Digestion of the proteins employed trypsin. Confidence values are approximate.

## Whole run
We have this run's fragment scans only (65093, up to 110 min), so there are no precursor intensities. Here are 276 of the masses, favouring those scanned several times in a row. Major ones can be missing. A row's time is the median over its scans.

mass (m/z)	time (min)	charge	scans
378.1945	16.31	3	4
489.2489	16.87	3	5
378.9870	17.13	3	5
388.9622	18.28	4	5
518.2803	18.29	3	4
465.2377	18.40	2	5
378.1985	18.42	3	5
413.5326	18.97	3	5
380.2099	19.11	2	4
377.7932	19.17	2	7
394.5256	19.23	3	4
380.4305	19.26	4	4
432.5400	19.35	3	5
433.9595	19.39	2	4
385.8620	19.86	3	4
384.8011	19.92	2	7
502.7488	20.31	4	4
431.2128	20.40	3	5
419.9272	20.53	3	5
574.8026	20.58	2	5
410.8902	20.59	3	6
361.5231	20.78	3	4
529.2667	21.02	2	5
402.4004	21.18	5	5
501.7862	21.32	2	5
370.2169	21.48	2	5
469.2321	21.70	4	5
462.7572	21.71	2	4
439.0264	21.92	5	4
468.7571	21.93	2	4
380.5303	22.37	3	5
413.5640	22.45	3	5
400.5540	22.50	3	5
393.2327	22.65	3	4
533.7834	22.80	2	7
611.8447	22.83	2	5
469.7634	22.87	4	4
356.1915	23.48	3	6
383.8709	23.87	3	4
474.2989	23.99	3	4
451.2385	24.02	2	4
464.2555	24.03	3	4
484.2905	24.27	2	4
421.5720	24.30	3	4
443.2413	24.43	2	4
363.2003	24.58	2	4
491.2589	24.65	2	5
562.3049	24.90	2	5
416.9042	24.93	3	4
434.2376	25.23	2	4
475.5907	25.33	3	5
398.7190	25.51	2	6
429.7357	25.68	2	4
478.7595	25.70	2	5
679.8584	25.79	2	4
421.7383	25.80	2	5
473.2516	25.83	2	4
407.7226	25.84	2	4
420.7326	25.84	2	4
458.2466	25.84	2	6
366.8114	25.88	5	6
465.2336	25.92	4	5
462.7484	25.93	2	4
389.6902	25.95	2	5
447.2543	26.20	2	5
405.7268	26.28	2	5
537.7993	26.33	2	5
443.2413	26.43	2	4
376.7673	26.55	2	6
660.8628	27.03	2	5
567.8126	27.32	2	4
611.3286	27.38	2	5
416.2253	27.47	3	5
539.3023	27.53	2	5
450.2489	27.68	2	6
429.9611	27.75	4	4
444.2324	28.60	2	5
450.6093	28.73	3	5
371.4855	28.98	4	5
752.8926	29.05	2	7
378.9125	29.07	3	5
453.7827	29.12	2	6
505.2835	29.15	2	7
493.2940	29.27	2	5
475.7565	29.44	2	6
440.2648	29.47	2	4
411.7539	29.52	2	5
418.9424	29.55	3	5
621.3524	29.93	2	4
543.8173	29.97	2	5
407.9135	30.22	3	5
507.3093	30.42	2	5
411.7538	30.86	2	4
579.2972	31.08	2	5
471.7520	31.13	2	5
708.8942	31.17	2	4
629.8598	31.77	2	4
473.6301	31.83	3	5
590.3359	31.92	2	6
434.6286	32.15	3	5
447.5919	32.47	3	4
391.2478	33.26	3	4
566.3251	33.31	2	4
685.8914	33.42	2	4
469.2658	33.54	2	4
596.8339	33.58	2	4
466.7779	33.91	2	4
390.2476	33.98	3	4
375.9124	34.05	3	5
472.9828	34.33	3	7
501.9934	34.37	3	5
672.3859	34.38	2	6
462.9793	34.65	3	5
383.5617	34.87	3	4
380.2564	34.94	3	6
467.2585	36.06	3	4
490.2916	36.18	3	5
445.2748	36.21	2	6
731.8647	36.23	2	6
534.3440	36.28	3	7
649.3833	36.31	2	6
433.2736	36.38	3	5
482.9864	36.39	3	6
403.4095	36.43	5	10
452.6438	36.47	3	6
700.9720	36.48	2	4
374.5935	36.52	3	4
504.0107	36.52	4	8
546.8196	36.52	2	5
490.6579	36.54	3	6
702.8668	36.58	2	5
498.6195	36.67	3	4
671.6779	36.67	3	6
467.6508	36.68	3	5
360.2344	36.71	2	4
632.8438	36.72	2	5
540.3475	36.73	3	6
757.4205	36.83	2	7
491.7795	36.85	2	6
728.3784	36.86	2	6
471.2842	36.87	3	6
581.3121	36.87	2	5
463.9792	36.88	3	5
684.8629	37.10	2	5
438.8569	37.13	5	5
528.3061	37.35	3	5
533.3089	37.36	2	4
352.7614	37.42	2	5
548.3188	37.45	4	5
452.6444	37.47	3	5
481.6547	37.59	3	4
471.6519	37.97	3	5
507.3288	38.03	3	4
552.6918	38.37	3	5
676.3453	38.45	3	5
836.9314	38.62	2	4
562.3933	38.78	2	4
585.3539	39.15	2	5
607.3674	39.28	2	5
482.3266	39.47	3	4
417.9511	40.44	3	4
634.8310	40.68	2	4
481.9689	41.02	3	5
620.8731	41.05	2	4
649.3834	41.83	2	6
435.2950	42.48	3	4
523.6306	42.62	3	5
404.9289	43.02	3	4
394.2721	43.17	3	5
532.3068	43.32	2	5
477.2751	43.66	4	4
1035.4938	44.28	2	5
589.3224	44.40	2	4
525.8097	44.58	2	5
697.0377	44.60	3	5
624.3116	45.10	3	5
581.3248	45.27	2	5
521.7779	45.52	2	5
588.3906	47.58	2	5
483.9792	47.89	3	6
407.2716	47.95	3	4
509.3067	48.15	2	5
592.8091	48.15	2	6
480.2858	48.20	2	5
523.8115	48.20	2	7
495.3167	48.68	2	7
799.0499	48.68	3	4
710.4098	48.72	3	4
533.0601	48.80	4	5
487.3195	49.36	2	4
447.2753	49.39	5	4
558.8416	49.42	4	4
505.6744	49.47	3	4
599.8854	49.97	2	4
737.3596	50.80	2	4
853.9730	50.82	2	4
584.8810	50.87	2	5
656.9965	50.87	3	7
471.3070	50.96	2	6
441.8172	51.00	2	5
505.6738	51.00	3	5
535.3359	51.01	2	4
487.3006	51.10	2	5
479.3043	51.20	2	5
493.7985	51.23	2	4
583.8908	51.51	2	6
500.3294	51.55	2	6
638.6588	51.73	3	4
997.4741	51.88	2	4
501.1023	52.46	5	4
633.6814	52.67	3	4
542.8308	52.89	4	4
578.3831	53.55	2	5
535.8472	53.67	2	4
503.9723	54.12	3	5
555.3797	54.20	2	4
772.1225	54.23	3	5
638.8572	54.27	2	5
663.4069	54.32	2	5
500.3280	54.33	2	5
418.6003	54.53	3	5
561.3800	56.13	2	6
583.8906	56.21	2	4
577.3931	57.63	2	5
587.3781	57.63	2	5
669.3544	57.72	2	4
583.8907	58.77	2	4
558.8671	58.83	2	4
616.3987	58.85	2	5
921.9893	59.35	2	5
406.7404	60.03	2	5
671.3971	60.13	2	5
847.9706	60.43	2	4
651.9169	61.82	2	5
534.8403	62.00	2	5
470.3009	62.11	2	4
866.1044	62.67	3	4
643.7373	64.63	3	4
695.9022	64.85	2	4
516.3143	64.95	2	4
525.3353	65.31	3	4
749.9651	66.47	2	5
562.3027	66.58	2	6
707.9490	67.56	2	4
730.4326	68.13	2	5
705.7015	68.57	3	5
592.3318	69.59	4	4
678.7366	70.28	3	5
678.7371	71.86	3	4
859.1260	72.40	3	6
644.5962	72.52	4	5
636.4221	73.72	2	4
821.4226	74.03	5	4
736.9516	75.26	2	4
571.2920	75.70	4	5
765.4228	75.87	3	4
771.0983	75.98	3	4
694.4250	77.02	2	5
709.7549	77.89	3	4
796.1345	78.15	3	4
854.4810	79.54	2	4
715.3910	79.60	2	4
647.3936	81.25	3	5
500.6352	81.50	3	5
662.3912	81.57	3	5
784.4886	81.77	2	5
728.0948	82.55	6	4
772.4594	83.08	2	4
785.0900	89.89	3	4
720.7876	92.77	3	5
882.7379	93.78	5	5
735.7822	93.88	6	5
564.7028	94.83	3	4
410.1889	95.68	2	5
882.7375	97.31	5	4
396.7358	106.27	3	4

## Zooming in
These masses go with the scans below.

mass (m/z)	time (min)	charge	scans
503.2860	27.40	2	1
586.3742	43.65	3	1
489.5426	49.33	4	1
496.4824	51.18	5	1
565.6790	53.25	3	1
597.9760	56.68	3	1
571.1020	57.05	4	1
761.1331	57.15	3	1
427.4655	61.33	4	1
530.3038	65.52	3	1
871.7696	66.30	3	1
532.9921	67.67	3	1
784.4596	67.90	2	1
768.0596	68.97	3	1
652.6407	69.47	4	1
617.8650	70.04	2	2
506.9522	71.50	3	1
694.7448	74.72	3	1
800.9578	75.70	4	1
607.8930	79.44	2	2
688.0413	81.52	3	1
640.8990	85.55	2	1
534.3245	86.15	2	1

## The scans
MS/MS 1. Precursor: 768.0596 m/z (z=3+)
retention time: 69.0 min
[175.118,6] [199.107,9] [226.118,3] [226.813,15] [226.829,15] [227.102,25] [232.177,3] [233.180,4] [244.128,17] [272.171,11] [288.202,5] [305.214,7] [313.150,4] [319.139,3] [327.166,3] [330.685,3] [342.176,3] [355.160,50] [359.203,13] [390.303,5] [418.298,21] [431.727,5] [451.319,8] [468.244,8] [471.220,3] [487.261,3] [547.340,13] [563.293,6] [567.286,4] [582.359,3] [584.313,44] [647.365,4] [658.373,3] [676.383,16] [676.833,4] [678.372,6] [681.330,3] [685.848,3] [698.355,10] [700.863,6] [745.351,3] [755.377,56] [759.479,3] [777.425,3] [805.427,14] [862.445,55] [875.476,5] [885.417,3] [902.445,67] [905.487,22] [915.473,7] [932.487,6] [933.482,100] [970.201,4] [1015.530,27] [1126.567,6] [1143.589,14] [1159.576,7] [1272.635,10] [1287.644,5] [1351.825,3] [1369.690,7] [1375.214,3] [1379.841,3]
Hits:
1) [TMTpro]-IEEEGAPEQLFGNPQSPR - 0.99
Annotated peaks: 175.118 = y1, 272.171 = y2, 359.203 = y3, 487.261 = y4, 584.313 = y5, 698.355 = y6, 755.377 = y7, 902.445 = y8, 1015.530 = y9, 1143.589 = y10, 1272.635 = y11, 1369.690 = y12, 418.298 = b1, 547.340 = b2, 676.383 = b3, 805.427 = b4, 862.445 = b5, 933.482 = b6, 1159.576 = b8, 1287.644 = b9, 342.176 = y3-NH3, 567.286 = y5-NH3, 681.330 = y6-NH3, 885.417 = y8-NH3, 1126.567 = y10-NH3, 563.293 = y10-H2O^2, 676.833 = y12-NH3^2, 658.373 = b3-H2O, 915.473 = b6-H2O, 390.303 = a1, 777.425 = a4, 905.487 = a6, 199.107 = int PE-CO, 226.118 = int PQ, 227.102 = int PE, 313.150 = int PQS, 319.139 = int FGN, 355.160 = int PEQ, 468.244 = int PEQL, 305.214 = cleaved tag

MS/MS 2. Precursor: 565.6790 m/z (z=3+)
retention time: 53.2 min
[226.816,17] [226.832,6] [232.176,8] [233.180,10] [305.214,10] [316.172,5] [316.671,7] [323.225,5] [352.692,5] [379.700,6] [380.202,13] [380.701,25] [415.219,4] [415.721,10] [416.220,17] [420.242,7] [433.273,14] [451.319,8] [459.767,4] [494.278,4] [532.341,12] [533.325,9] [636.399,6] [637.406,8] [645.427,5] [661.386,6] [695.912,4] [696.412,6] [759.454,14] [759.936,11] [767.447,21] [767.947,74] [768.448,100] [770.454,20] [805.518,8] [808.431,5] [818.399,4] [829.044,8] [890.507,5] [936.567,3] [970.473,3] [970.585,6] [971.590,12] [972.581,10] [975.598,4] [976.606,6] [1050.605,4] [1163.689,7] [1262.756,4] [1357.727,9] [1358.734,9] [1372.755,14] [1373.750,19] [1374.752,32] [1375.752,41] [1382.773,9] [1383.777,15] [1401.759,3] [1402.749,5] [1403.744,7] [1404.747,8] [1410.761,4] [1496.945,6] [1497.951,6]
Hits:
1) [TMTpro]-QVLNMPTK[TMTpro]R - 0.90
Annotated peaks: 805.518 = y4, 936.567 = y5, 1050.605 = y6, 1163.689 = y7, 1262.756 = y8, 433.273 = b1, 532.341 = b2, 645.427 = b3, 890.507 = b5, 305.214 = cleaved tag

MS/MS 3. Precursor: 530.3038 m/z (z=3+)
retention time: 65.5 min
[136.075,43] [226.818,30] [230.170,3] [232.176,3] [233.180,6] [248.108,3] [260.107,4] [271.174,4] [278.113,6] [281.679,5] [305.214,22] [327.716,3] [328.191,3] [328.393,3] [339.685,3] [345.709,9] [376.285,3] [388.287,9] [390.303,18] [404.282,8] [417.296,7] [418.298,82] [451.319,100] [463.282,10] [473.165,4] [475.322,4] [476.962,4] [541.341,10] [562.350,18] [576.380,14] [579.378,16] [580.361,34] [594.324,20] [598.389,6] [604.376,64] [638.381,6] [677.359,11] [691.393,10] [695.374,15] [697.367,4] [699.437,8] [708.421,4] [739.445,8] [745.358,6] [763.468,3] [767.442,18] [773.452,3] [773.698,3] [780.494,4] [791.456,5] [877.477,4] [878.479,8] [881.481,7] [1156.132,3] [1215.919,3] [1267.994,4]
Hits:
1) [TMTpro]-LWYNQEK[TMTpro] - 0.98
Annotated peaks: 451.319 = y1, 580.361 = y2, 708.421 = y3, 418.298 = b1, 604.376 = b2, 767.442 = b3, 881.481 = b4, 562.350 = y2-H2O, 281.679 = y2-H2O^2, 691.393 = y3-NH3, 345.709 = y3-H2O^2, 390.303 = a1, 576.380 = a2, 739.445 = a3, 278.113 = int YN, 136.075 = imm Y, 305.214 = cleaved tag

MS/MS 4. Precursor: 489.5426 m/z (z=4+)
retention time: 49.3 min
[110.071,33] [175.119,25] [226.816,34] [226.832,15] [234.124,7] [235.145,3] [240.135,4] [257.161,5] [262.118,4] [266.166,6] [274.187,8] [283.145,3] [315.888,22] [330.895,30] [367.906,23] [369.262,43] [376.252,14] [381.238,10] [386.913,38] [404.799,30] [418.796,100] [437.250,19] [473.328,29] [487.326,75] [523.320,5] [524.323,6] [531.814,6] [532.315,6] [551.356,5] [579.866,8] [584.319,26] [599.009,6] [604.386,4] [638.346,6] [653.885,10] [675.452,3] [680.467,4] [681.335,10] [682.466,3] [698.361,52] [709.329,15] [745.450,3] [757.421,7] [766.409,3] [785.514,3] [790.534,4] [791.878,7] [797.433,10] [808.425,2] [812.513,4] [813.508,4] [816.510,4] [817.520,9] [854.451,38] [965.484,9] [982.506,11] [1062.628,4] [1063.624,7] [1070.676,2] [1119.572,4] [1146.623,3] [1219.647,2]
Hits:
1) [TMTpro]-K[TMTpro]VHQGVNFYVR - 0.99
Annotated peaks: 175.119 = y1, 274.187 = y2, 437.250 = y3, 584.319 = y4, 698.361 = y5, 797.433 = y6, 854.451 = y7, 982.506 = y8, 1119.572 = y9, 369.262 = b1^2, 418.796 = b2^2, 487.326 = b3^2, 551.356 = b4^2, 367.906 = b4^3, 579.866 = b5^2, 386.913 = b5^3, 257.161 = y2-NH3, 681.335 = y5-NH3, 965.484 = y8-NH3, 234.124 = int NF-CO, 262.118 = int NF, 110.071 = imm H

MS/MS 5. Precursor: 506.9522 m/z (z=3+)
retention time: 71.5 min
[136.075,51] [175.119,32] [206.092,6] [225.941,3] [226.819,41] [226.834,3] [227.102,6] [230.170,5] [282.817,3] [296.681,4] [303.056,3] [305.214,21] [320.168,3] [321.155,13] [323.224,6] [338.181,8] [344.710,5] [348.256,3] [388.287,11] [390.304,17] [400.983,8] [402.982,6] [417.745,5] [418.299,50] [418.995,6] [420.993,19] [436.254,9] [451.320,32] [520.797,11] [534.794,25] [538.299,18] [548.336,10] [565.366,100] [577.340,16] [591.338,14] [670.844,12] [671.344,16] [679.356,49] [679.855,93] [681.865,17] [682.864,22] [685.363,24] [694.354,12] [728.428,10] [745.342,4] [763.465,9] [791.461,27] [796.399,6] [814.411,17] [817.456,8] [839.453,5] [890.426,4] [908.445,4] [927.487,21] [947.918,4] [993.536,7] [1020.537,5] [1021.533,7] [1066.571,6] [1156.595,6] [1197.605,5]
Hits:
1) [TMTpro]-MRLEFSIYR - 0.99
Annotated peaks: 175.119 = y1, 338.181 = y2, 538.299 = y4, 685.363 = y5, 814.411 = y6, 927.487 = y7, 436.254 = b1, 296.681 = b2^2, 417.745 = b4^2, 534.794 = b6^2, 591.338 = b7^2, 321.155 = y2-NH3, 796.399 = y6-H2O, 1066.571 = y8-NH3, 344.710 = b3-NH3^2, 817.456 = b4-NH3, 136.075 = imm Y, 305.214 = cleaved tag

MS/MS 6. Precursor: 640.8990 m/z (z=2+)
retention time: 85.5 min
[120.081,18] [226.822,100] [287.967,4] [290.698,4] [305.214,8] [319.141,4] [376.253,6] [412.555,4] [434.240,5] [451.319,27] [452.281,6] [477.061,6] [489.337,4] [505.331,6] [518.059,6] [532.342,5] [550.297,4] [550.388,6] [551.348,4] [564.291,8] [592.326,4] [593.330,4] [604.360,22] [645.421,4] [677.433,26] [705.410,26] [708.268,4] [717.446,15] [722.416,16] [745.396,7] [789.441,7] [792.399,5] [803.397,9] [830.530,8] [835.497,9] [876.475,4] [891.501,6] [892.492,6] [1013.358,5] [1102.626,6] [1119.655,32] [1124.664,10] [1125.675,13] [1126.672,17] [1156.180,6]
Hits:
1) [TMTpro]-ALDILYLR - 0.98
Annotated peaks: 677.433 = y5, 376.253 = b1, 489.337 = b2, 604.360 = b3, 717.446 = b4, 830.530 = b5, 434.240 = y3-NH3, 305.214 = cleaved tag

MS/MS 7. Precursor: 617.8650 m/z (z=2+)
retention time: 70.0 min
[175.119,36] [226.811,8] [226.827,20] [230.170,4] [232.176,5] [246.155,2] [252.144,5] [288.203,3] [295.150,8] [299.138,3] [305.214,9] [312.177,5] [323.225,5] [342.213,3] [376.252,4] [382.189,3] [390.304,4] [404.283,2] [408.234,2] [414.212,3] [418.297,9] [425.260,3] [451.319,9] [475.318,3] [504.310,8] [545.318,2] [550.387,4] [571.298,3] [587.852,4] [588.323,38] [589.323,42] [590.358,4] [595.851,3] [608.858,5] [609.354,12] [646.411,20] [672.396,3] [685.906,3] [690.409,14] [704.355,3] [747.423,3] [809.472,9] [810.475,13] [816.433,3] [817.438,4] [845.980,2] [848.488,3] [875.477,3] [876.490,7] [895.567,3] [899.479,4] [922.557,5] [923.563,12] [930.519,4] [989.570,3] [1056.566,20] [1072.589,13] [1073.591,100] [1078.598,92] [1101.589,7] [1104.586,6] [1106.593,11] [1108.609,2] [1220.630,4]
Hits:
1) [TMTpro]-GLNTWLAR - 0.75
2) [TMTpro]-LGNTWLAR - 0.05
3) [TMTpro]-LLDYLHR selected as M+1 - 0.05
Annotated peaks (top candidate): 175.119 = y1, 246.155 = y2, 545.318 = y4, 475.318 = b2, 690.409 = b4, 876.490 = b5, 989.570 = b6, 342.213 = y3-NH3, 672.396 = b4-H2O, 848.488 = a5, 608.858 = parent-H2O^2, 609.354 = parent-NH3^2, 305.214 = cleaved tag

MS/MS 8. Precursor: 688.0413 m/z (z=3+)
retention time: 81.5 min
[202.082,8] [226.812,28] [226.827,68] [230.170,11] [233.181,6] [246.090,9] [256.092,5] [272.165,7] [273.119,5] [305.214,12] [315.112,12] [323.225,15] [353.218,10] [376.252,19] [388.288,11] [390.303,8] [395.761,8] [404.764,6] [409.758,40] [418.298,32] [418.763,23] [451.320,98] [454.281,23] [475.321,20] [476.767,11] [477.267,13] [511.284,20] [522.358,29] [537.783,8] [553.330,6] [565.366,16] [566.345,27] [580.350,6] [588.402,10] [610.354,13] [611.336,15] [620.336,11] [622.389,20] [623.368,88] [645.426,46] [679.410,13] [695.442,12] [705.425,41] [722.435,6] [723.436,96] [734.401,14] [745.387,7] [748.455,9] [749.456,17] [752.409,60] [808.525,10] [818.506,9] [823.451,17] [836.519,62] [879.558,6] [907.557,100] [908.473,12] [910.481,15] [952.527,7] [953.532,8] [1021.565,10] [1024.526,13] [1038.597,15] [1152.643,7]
Hits:
1) [TMTpro]-LFGTLAMNSAEGDK[TMTpro] - 0.99
Annotated peaks: 451.320 = y1, 566.345 = y2, 623.368 = y3, 752.409 = y4, 823.451 = y5, 910.481 = y6, 1024.526 = y7, 418.298 = b1, 565.366 = b2, 622.389 = b3, 723.436 = b4, 836.519 = b5, 907.557 = b6, 1038.597 = b7, 1152.643 = b8, 734.401 = y4-H2O, 705.425 = b4-H2O, 818.506 = b5-H2O, 390.303 = a1, 695.442 = a4, 808.525 = a5, 879.558 = a6, 202.082 = int NS, 246.090 = int MN, 273.119 = int NSA, 305.214 = cleaved tag

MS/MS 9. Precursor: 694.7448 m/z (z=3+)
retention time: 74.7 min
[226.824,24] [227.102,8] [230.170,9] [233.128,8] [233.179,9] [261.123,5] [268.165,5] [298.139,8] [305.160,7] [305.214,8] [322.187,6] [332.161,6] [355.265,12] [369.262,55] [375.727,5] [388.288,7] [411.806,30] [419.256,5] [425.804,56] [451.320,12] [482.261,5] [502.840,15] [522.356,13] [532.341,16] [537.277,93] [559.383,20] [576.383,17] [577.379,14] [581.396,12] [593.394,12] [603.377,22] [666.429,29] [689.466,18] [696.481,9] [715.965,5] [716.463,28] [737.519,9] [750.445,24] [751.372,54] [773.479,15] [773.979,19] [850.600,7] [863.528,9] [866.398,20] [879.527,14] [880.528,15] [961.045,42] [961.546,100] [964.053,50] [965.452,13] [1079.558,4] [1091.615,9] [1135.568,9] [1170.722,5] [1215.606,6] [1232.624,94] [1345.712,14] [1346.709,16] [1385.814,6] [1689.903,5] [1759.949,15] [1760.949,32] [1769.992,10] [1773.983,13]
Hits:
1) [TMTpro]-K[TMTpro]IPGLVDVDTNFR - 0.99
Annotated peaks: 322.187 = y2, 537.277 = y4, 751.372 = y6, 866.398 = y7, 1135.568 = y10, 1232.624 = y11, 1345.712 = y12, 737.519 = b1, 369.262 = b1^2, 850.600 = b2, 425.804 = b2^2, 502.840 = b4^2, 559.383 = b5^2, 666.429 = b7^2, 715.965 = b8^2, 773.479 = b9^2, 305.160 = y2-NH3, 1215.606 = y11-NH3, 268.165 = int IPG, 482.261 = int PGLVD, 305.214 = cleaved tag, 773.979 = b9^2 13C, 1346.709 = y12 13C
Likely co-fragmented peptide: [TMTpro]-GGIAIYPYANYAAK[TMTpro] [z=3] - 419.256 = b2, 451.320 = y1, 522.356 = y2, 532.341 = b3, 593.394 = y3, 603.377 = b4, 716.463 = b5, 879.527 = b6

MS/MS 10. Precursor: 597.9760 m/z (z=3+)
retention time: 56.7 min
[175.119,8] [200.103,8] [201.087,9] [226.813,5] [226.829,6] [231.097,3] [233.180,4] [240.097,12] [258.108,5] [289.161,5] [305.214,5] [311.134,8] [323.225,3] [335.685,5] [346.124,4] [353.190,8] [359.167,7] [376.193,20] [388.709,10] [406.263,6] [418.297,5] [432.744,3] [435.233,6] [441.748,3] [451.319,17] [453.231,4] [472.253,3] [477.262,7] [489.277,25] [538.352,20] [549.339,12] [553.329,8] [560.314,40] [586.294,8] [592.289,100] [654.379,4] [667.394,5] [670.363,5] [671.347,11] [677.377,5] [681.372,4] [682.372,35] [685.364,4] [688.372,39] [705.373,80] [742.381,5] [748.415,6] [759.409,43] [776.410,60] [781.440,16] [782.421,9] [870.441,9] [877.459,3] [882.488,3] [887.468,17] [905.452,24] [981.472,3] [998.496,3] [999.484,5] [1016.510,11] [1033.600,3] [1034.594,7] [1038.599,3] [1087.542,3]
Hits:
1) [TMTpro]-GDDLAEQAQALSNR - 0.99
Annotated peaks: 175.119 = y1, 289.161 = y2, 376.193 = y3, 489.277 = y4, 560.314 = y5, 688.372 = y6, 759.409 = y7, 887.468 = y8, 1016.510 = y9, 1087.542 = y10, 477.262 = b2, 592.289 = b3, 705.373 = b4, 776.410 = b5, 905.452 = b6, 359.167 = y3-NH3, 472.253 = y4-NH3, 670.363 = y6-H2O, 671.347 = y6-NH3, 335.685 = y6-H2O^2, 742.381 = y7-NH3, 870.441 = y8-NH3, 435.233 = y8-H2O^2, 998.496 = y9-H2O, 999.484 = y9-NH3, 677.377 = a4, 748.415 = a5, 877.459 = a6, 200.103 = int QA, 201.087 = int AE, 240.097 = int EQ-H2O, 258.108 = int EQ, 305.214 = cleaved tag
Likely co-fragmented peptide: [TMTpro]-TFEVTEDESK[TMTpro] [z=3] - 451.319 = y1, 538.352 = y2, 553.329 = b2, 667.394 = y3, 682.372 = b3, 781.440 = b4, 782.421 = y4, 882.488 = b5

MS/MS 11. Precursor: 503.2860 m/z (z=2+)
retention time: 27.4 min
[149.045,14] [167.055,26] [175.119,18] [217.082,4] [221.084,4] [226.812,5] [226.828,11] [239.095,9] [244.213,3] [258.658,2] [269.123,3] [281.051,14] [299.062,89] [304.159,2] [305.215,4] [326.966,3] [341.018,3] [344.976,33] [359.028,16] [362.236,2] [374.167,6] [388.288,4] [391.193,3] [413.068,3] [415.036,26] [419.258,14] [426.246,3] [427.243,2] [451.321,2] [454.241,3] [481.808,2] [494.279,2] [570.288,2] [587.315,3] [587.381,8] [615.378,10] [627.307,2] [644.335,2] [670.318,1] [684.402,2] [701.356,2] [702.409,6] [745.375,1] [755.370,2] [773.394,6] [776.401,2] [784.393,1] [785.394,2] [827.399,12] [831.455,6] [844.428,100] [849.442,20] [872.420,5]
Hits:
1) [TMTpro]-GGPVSER - 0.98
Annotated peaks: 175.119 = y1, 304.159 = y2, 391.193 = y3, 587.315 = y5, 644.335 = y6, 362.236 = b1, 419.258 = b2, 615.378 = b4, 702.409 = b5, 831.455 = b6, 374.167 = y3-NH3, 570.288 = y5-NH3, 627.307 = y6-NH3, 684.402 = b5-H2O, 587.381 = a4, 494.279 = parent-H2O^2, 305.215 = cleaved tag

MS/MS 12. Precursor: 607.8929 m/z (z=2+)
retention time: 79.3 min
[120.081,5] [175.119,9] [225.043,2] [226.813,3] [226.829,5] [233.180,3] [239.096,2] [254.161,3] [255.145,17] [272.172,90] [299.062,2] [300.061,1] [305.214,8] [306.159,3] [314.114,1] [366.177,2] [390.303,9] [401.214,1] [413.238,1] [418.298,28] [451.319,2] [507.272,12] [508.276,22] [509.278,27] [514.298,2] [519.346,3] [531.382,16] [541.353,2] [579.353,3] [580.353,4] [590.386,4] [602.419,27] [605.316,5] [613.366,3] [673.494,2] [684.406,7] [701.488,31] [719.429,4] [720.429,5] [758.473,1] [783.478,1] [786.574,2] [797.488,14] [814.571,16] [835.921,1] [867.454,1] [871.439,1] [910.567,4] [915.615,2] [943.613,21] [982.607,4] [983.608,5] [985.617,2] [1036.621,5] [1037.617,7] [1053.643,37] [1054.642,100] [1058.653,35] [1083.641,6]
Hits:
1) [TMTpro]-IIAVLEPR - 0.50
2) [TMTpro]-ILAVLEPR - 0.50
These differ only by I and L, which have the same mass.
Annotated peaks (top candidate): 175.119 = y1, 272.172 = y2, 401.214 = y3, 514.298 = y4, 613.366 = y5, 684.406 = y6, 797.488 = y7, 418.298 = b1, 531.382 = b2, 602.419 = b3, 701.488 = b4, 814.571 = b5, 943.613 = b6, 254.161 = y2-H2O, 255.145 = y2-NH3, 390.303 = a1, 673.494 = a4, 786.574 = a5, 915.615 = a6, 413.238 = int AVLE, 305.214 = cleaved tag

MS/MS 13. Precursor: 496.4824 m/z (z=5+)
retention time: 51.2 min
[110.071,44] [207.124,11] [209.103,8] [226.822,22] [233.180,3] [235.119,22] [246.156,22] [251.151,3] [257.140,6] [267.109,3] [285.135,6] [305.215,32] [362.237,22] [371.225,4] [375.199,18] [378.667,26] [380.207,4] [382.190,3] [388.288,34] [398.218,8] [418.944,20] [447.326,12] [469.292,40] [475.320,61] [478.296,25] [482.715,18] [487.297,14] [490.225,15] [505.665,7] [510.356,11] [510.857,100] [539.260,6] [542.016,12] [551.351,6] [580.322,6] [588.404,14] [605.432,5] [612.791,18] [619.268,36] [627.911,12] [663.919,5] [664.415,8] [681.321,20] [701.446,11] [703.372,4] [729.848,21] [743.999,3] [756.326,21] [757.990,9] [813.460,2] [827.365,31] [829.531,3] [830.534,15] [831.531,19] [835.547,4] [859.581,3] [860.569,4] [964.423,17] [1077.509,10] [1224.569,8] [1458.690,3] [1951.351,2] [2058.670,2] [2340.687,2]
Hits:
1) [TMTpro]-GIIK[TMTpro]PHFLHAHEDEAR - 0.99
Annotated peaks: 246.156 = y2, 375.199 = y3, 490.225 = y4, 619.268 = y5, 756.326 = y6, 378.667 = y6^2, 827.365 = y7, 964.423 = y8, 482.715 = y8^2, 1077.509 = y9, 539.260 = y9^2, 1224.569 = y10, 612.791 = y10^2, 681.321 = y11^2, 1458.690 = y12, 729.848 = y12^2, 362.237 = b1, 475.320 = b2, 588.404 = b3, 510.857 = b4^2, 627.911 = b6^2, 418.944 = b6^3, 701.446 = b7^2, 757.990 = b8^2, 505.665 = b8^3, 551.351 = b9^3, 447.326 = a2, 207.124 = int PH-CO, 209.103 = int HA, 235.119 = int PH, 251.151 = int LH, 257.140 = int HF-CO, 267.109 = int HE, 285.135 = int HF, 382.190 = int PHF, 398.218 = int HFL, 703.372 = int PHFLHA, 110.071 = imm H, 305.215 = cleaved tag

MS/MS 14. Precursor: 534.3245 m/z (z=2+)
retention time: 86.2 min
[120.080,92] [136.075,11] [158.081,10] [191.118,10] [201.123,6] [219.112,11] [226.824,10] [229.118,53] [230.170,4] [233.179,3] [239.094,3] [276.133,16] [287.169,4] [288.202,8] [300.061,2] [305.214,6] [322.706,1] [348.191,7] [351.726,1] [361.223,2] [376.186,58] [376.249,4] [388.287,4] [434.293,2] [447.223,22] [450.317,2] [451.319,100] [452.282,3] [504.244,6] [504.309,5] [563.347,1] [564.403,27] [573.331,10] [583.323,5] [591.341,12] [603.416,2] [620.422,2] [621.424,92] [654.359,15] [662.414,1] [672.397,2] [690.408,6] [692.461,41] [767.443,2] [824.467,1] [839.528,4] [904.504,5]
Hits:
1) IDAFGLK[TMTpro] - 0.65
2) IDFAGLK[TMTpro] - 0.20
3) something unlisted - 0.15
These differ by one swap of neighbours.
Annotated peaks (top candidate): 451.319 = y1, 564.403 = y2, 621.424 = y3, 839.528 = y5, 229.118 = b2, 447.223 = b4, 504.244 = b5, 434.293 = y1-NH3, 603.416 = y3-H2O, 201.123 = a2, 191.118 = int AF-CO, 219.112 = int AF, 276.133 = int AFG, 120.080 = imm F, 305.214 = cleaved tag

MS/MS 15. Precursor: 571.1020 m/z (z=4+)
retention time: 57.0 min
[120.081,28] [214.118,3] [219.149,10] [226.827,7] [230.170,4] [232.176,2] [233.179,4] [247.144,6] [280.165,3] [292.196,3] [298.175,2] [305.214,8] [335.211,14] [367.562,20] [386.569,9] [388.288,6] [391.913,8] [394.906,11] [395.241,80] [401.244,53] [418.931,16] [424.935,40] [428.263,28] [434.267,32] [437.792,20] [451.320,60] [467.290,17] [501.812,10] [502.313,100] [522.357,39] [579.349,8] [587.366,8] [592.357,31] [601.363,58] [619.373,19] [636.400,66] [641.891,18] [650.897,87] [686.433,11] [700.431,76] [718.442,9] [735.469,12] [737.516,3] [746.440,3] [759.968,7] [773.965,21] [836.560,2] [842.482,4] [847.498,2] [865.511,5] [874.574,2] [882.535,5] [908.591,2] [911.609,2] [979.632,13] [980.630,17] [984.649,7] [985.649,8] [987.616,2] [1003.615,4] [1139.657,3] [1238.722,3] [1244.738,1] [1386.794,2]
Hits:
1) [TMTpro]-K[TMTpro]HEPTVVFVNAK[TMTpro] - 0.99
Annotated peaks: 451.320 = y1, 522.357 = y2, 636.400 = y3, 735.469 = y4, 882.535 = y5, 737.516 = b1, 874.574 = b2, 437.792 = b2^2, 292.196 = b2^3, 1003.615 = b3, 502.313 = b3^2, 335.211 = b3^3, 367.562 = b4^3, 601.363 = b5^2, 401.244 = b5^3, 650.897 = b6^2, 434.267 = b6^3, 700.431 = b7^2, 467.290 = b7^3, 773.965 = b8^2, 619.373 = y3-NH3, 718.442 = y4-NH3, 865.511 = y5-NH3, 592.357 = b5-H2O^2, 641.891 = b6-H2O^2, 214.118 = int VN, 219.149 = int VF-CO, 247.144 = int VF, 280.165 = int PTV-H2O, 298.175 = int PTV, 120.081 = imm F, 305.214 = cleaved tag

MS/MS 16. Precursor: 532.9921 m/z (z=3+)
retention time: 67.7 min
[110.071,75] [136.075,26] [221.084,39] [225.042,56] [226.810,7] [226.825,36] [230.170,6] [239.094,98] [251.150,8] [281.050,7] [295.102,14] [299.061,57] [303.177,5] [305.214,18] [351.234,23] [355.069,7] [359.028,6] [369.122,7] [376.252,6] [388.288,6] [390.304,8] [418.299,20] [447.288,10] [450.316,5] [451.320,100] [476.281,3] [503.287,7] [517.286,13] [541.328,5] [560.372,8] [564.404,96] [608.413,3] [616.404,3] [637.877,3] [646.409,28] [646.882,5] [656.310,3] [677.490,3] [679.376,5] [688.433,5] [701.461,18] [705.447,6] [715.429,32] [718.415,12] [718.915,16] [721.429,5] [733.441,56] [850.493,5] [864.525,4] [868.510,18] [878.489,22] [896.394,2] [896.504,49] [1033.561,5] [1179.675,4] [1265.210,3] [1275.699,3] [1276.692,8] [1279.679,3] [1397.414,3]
Hits:
1) [TMTpro]-IDLSYHLK[TMTpro] - 0.99
Annotated peaks: 451.320 = y1, 564.404 = y2, 701.461 = y3, 351.234 = y3^2, 864.525 = y4, 476.281 = y5^2, 1179.675 = y7, 418.299 = b1, 646.409 = b3, 733.441 = b4, 896.504 = b5, 1033.561 = b6, 517.286 = b6^2, 715.429 = b4-H2O, 878.489 = b5-H2O, 390.304 = a1, 705.447 = a4, 868.510 = a5, 251.150 = int HL, 110.071 = imm H, 136.075 = imm Y, 305.214 = cleaved tag

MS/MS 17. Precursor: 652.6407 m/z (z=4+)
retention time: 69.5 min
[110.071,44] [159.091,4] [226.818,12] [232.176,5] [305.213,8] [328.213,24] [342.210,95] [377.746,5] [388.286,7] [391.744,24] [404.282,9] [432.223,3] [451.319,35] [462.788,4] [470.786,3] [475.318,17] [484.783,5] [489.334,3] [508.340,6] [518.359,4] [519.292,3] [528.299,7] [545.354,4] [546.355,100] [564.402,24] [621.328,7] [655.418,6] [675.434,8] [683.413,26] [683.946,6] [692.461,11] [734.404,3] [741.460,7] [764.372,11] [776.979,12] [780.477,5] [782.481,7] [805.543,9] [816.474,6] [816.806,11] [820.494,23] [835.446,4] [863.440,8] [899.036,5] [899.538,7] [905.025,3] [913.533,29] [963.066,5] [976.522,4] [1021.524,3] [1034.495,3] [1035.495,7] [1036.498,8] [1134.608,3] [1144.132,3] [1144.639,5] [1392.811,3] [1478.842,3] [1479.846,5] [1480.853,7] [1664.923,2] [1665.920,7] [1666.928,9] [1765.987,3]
Hits:
1) [TMTpro]-VAAHVWSADEK[TMTpro]LQLK[TMTpro] - 0.99
Annotated peaks: 451.319 = y1, 564.402 = y2, 692.461 = y3, 805.543 = y4, 683.946 = y6^2, 741.460 = y7^2, 776.979 = y8^2, 820.494 = y9^2, 913.533 = y10^2, 963.066 = y11^2, 404.282 = b1, 475.318 = b2, 546.355 = b3, 683.413 = b4, 342.210 = b4^2, 782.481 = b5, 391.744 = b5^2, 484.783 = b6^2, 528.299 = b7^2, 621.328 = b9^2, 675.434 = y3-NH3, 905.025 = y10-NH3^2, 519.292 = b7-H2O^2, 518.359 = a3, 655.418 = a4, 110.071 = imm H, 159.091 = imm W, 305.213 = cleaved tag

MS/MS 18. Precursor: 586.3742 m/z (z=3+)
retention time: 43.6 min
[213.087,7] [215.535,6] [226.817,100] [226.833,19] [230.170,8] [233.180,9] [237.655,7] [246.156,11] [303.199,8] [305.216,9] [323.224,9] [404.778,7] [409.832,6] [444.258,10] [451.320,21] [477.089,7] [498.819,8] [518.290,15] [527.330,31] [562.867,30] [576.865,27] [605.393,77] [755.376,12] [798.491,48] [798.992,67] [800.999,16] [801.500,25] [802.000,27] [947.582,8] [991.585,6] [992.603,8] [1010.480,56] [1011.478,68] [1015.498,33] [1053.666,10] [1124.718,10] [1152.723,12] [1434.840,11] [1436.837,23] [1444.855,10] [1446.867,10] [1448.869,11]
Hits:
1) [TMTpro]-K[TMTpro]ATSGVPGK[TMTpro] - 0.98
Annotated peaks: 451.320 = y1, 605.393 = y3, 303.199 = y3^2, 404.778 = b2^2, 498.819 = b4^2, 527.330 = b5^2, 1152.723 = b6, 576.865 = b6^2, 305.216 = cleaved tag

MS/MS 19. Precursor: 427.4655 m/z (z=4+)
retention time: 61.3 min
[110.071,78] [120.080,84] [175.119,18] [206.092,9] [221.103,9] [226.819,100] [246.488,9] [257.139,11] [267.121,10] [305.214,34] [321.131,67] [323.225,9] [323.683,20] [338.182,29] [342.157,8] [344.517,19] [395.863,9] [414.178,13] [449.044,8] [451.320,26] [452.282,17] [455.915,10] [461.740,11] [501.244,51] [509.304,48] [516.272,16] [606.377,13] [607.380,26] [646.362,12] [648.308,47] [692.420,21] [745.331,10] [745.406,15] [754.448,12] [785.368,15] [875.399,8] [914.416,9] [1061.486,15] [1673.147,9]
Hits:
1) [TMTpro]-FGHFEHFYYR - 0.99
Annotated peaks: 175.119 = y1, 338.182 = y2, 501.244 = y3, 648.308 = y4, 785.368 = y5, 914.416 = y6, 1061.486 = y7, 452.282 = b1, 509.304 = b2, 646.362 = b3, 323.683 = b3^2, 461.740 = b5^2, 342.157 = int GHF, 414.178 = int HFE, 110.071 = imm H, 120.080 = imm F, 305.214 = cleaved tag

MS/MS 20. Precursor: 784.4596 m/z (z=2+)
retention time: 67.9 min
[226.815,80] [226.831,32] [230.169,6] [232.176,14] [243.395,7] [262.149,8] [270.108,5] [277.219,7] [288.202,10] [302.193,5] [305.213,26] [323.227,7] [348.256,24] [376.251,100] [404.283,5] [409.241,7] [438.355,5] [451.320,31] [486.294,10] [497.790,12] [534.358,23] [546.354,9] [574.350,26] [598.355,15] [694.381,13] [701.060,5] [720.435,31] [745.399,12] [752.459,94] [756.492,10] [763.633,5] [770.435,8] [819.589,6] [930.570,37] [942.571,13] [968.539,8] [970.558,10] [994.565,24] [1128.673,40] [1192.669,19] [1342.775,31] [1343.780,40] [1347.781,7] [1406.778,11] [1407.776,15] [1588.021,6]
Hits:
1) [TMTpro]-APTPLWM[Oxidation]K[TMTpro] - 0.90
Annotated peaks: 451.320 = y1, 598.355 = y2, 994.565 = y5, 497.790 = y5^2, 1192.669 = y7, 376.251 = b1, 574.350 = b3, 970.558 = b6, 534.358 = y2-CH4SO, 720.435 = y3-CH4SO, 930.570 = y5-CH4SO, 1128.673 = y7-CH4SO, 348.256 = a1, 546.354 = a3, 942.571 = a6, 752.459 = parent-CH4SO^2, 409.241 = int PTPL, 305.213 = cleaved tag

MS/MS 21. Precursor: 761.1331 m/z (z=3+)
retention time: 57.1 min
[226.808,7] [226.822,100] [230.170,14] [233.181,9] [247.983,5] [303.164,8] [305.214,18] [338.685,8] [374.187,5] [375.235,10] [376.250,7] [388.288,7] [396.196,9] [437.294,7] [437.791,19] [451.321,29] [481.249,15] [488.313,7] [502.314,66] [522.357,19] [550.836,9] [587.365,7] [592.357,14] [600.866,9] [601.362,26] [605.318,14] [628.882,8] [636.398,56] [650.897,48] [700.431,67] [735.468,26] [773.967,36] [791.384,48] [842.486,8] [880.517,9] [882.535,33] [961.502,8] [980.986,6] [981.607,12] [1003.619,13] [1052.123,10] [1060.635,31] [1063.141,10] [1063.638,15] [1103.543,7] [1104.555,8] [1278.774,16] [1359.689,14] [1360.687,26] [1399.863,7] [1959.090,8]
The same neutral mass as scan 15, in a different charge state and at about the same time. The peaks in common include that scan's b6^2, b7^2, b8^2, y1, y2, y3, y4 and y5.
Hits:
1) [TMTpro]-K[TMTpro]HEPTVVFVNAK[TMTpro] - 0.99
Annotated peaks: 451.321 = y1, 522.357 = y2, 636.398 = y3, 735.468 = y4, 882.535 = y5, 981.607 = y6, 1278.774 = y9, 437.791 = b2^2, 1003.619 = b3, 502.314 = b3^2, 550.836 = b4^2, 601.362 = b5^2, 650.897 = b6^2, 1399.863 = b7, 700.431 = b7^2, 773.967 = b8^2, 880.517 = b10^2, 1063.638 = y7-NH3, 592.357 = b5-H2O^2, 305.214 = cleaved tag

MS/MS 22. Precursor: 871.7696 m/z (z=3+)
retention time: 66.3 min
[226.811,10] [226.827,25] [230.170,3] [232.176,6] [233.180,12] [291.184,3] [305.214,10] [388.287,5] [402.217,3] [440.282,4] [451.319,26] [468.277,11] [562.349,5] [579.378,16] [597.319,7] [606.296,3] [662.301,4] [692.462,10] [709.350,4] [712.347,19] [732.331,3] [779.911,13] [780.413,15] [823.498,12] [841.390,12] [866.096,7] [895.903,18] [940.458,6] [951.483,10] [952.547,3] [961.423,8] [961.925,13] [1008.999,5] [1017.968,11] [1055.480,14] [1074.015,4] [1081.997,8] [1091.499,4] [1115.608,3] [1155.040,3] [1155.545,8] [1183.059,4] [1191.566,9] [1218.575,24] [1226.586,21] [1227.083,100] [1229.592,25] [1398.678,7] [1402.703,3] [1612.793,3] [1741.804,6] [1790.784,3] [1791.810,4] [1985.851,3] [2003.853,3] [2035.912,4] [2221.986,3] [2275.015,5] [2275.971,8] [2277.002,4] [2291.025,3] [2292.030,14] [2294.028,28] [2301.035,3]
Hits:
1) [TMTpro]-YEDEVDRESAYEMLQK[TMTpro] - 0.99
Annotated peaks: 451.319 = y1, 579.378 = y2, 692.462 = y3, 823.498 = y4, 952.547 = y5, 1115.608 = y6, 779.911 = y10^2, 951.483 = y13^2, 1008.999 = y14^2, 468.277 = b1, 597.319 = b2, 712.347 = b3, 841.390 = b4, 940.458 = b5, 1055.480 = b6, 606.296 = b7^2, 1790.784 = b12, 895.903 = b12^2, 961.423 = b13^2, 1017.968 = b14^2, 1081.997 = b15^2, 562.349 = y2-NH3, 662.301 = b8-NH3^2, 440.282 = a1, 866.096 = parent-NH3^3, 305.214 = cleaved tag, 780.413 = y10^2 13C, 961.925 = b13^2 13C

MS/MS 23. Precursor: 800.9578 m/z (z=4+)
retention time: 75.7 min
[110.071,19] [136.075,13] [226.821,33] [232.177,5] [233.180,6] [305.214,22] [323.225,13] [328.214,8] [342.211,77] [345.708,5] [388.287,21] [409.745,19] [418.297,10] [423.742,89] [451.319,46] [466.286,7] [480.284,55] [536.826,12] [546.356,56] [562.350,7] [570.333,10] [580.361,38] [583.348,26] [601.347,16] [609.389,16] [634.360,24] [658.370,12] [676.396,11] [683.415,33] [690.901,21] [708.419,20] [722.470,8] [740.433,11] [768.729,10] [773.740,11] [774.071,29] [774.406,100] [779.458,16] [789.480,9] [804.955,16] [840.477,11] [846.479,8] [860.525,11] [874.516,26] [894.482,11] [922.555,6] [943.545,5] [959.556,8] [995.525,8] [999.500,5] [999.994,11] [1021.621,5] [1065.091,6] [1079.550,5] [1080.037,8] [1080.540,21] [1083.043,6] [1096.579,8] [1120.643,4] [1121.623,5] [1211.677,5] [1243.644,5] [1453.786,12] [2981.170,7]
Hits:
1) [TMTpro]-LQHYLIENK[TMTpro]PLFTTDAQEK[TMTpro] - 0.99
Annotated peaks: 451.319 = y1, 580.361 = y2, 708.419 = y3, 779.458 = y4, 894.482 = y5, 995.525 = y6, 1096.579 = y7, 1243.644 = y8, 1453.786 = y10, 943.545 = y11^2, 1065.091 = y13^2, 1121.623 = y14^2, 418.297 = b1, 546.356 = b2, 683.415 = b3, 342.211 = b3^2, 846.479 = b4, 423.742 = b4^2, 959.556 = b5, 480.284 = b5^2, 536.826 = b6^2, 601.347 = b7^2, 658.370 = b8^2, 874.516 = b9^2, 583.348 = b9^3, 1211.677 = b15^2, 562.350 = y2-H2O, 345.708 = y3-H2O^2, 1079.550 = y7-NH3, 676.396 = int ENK[TMTpro], 789.480 = int IENK[TMTpro], 110.071 = imm H, 136.075 = imm Y, 305.214 = cleaved tag

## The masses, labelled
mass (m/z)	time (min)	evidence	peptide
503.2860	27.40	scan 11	[TMTpro]-GGPVSER
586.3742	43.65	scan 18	[TMTpro]-K[TMTpro]ATSGVPGK[TMTpro]
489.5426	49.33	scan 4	[TMTpro]-K[TMTpro]VHQGVNFYVR
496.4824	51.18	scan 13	[TMTpro]-GIIK[TMTpro]PHFLHAHEDEAR
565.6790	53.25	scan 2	[TMTpro]-QVLNMPTK[TMTpro]R
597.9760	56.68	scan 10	[TMTpro]-GDDLAEQAQALSNR
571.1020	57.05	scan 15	[TMTpro]-K[TMTpro]HEPTVVFVNAK[TMTpro]
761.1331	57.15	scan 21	[TMTpro]-K[TMTpro]HEPTVVFVNAK[TMTpro]
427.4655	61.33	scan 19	[TMTpro]-FGHFEHFYYR
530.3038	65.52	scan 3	[TMTpro]-LWYNQEK[TMTpro]
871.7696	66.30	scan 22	[TMTpro]-YEDEVDRESAYEMLQK[TMTpro]
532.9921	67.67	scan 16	[TMTpro]-IDLSYHLK[TMTpro]
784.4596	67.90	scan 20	[TMTpro]-APTPLWM[Oxidation]K[TMTpro]
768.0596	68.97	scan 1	[TMTpro]-IEEEGAPEQLFGNPQSPR
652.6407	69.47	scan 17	[TMTpro]-VAAHVWSADEK[TMTpro]LQLK[TMTpro]
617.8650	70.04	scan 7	[TMTpro]-GLNTWLAR (uncertain)
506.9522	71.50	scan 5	[TMTpro]-MRLEFSIYR
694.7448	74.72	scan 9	[TMTpro]-K[TMTpro]IPGLVDVDTNFR
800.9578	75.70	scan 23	[TMTpro]-LQHYLIENK[TMTpro]PLFTTDAQEK[TMTpro]
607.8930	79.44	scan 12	[TMTpro]-IIAVLEPR (I or L uncertain)
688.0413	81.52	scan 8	[TMTpro]-LFGTLAMNSAEGDK[TMTpro]
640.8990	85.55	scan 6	[TMTpro]-ALDILYLR
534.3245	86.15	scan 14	IDAFGLK[TMTpro] (uncertain)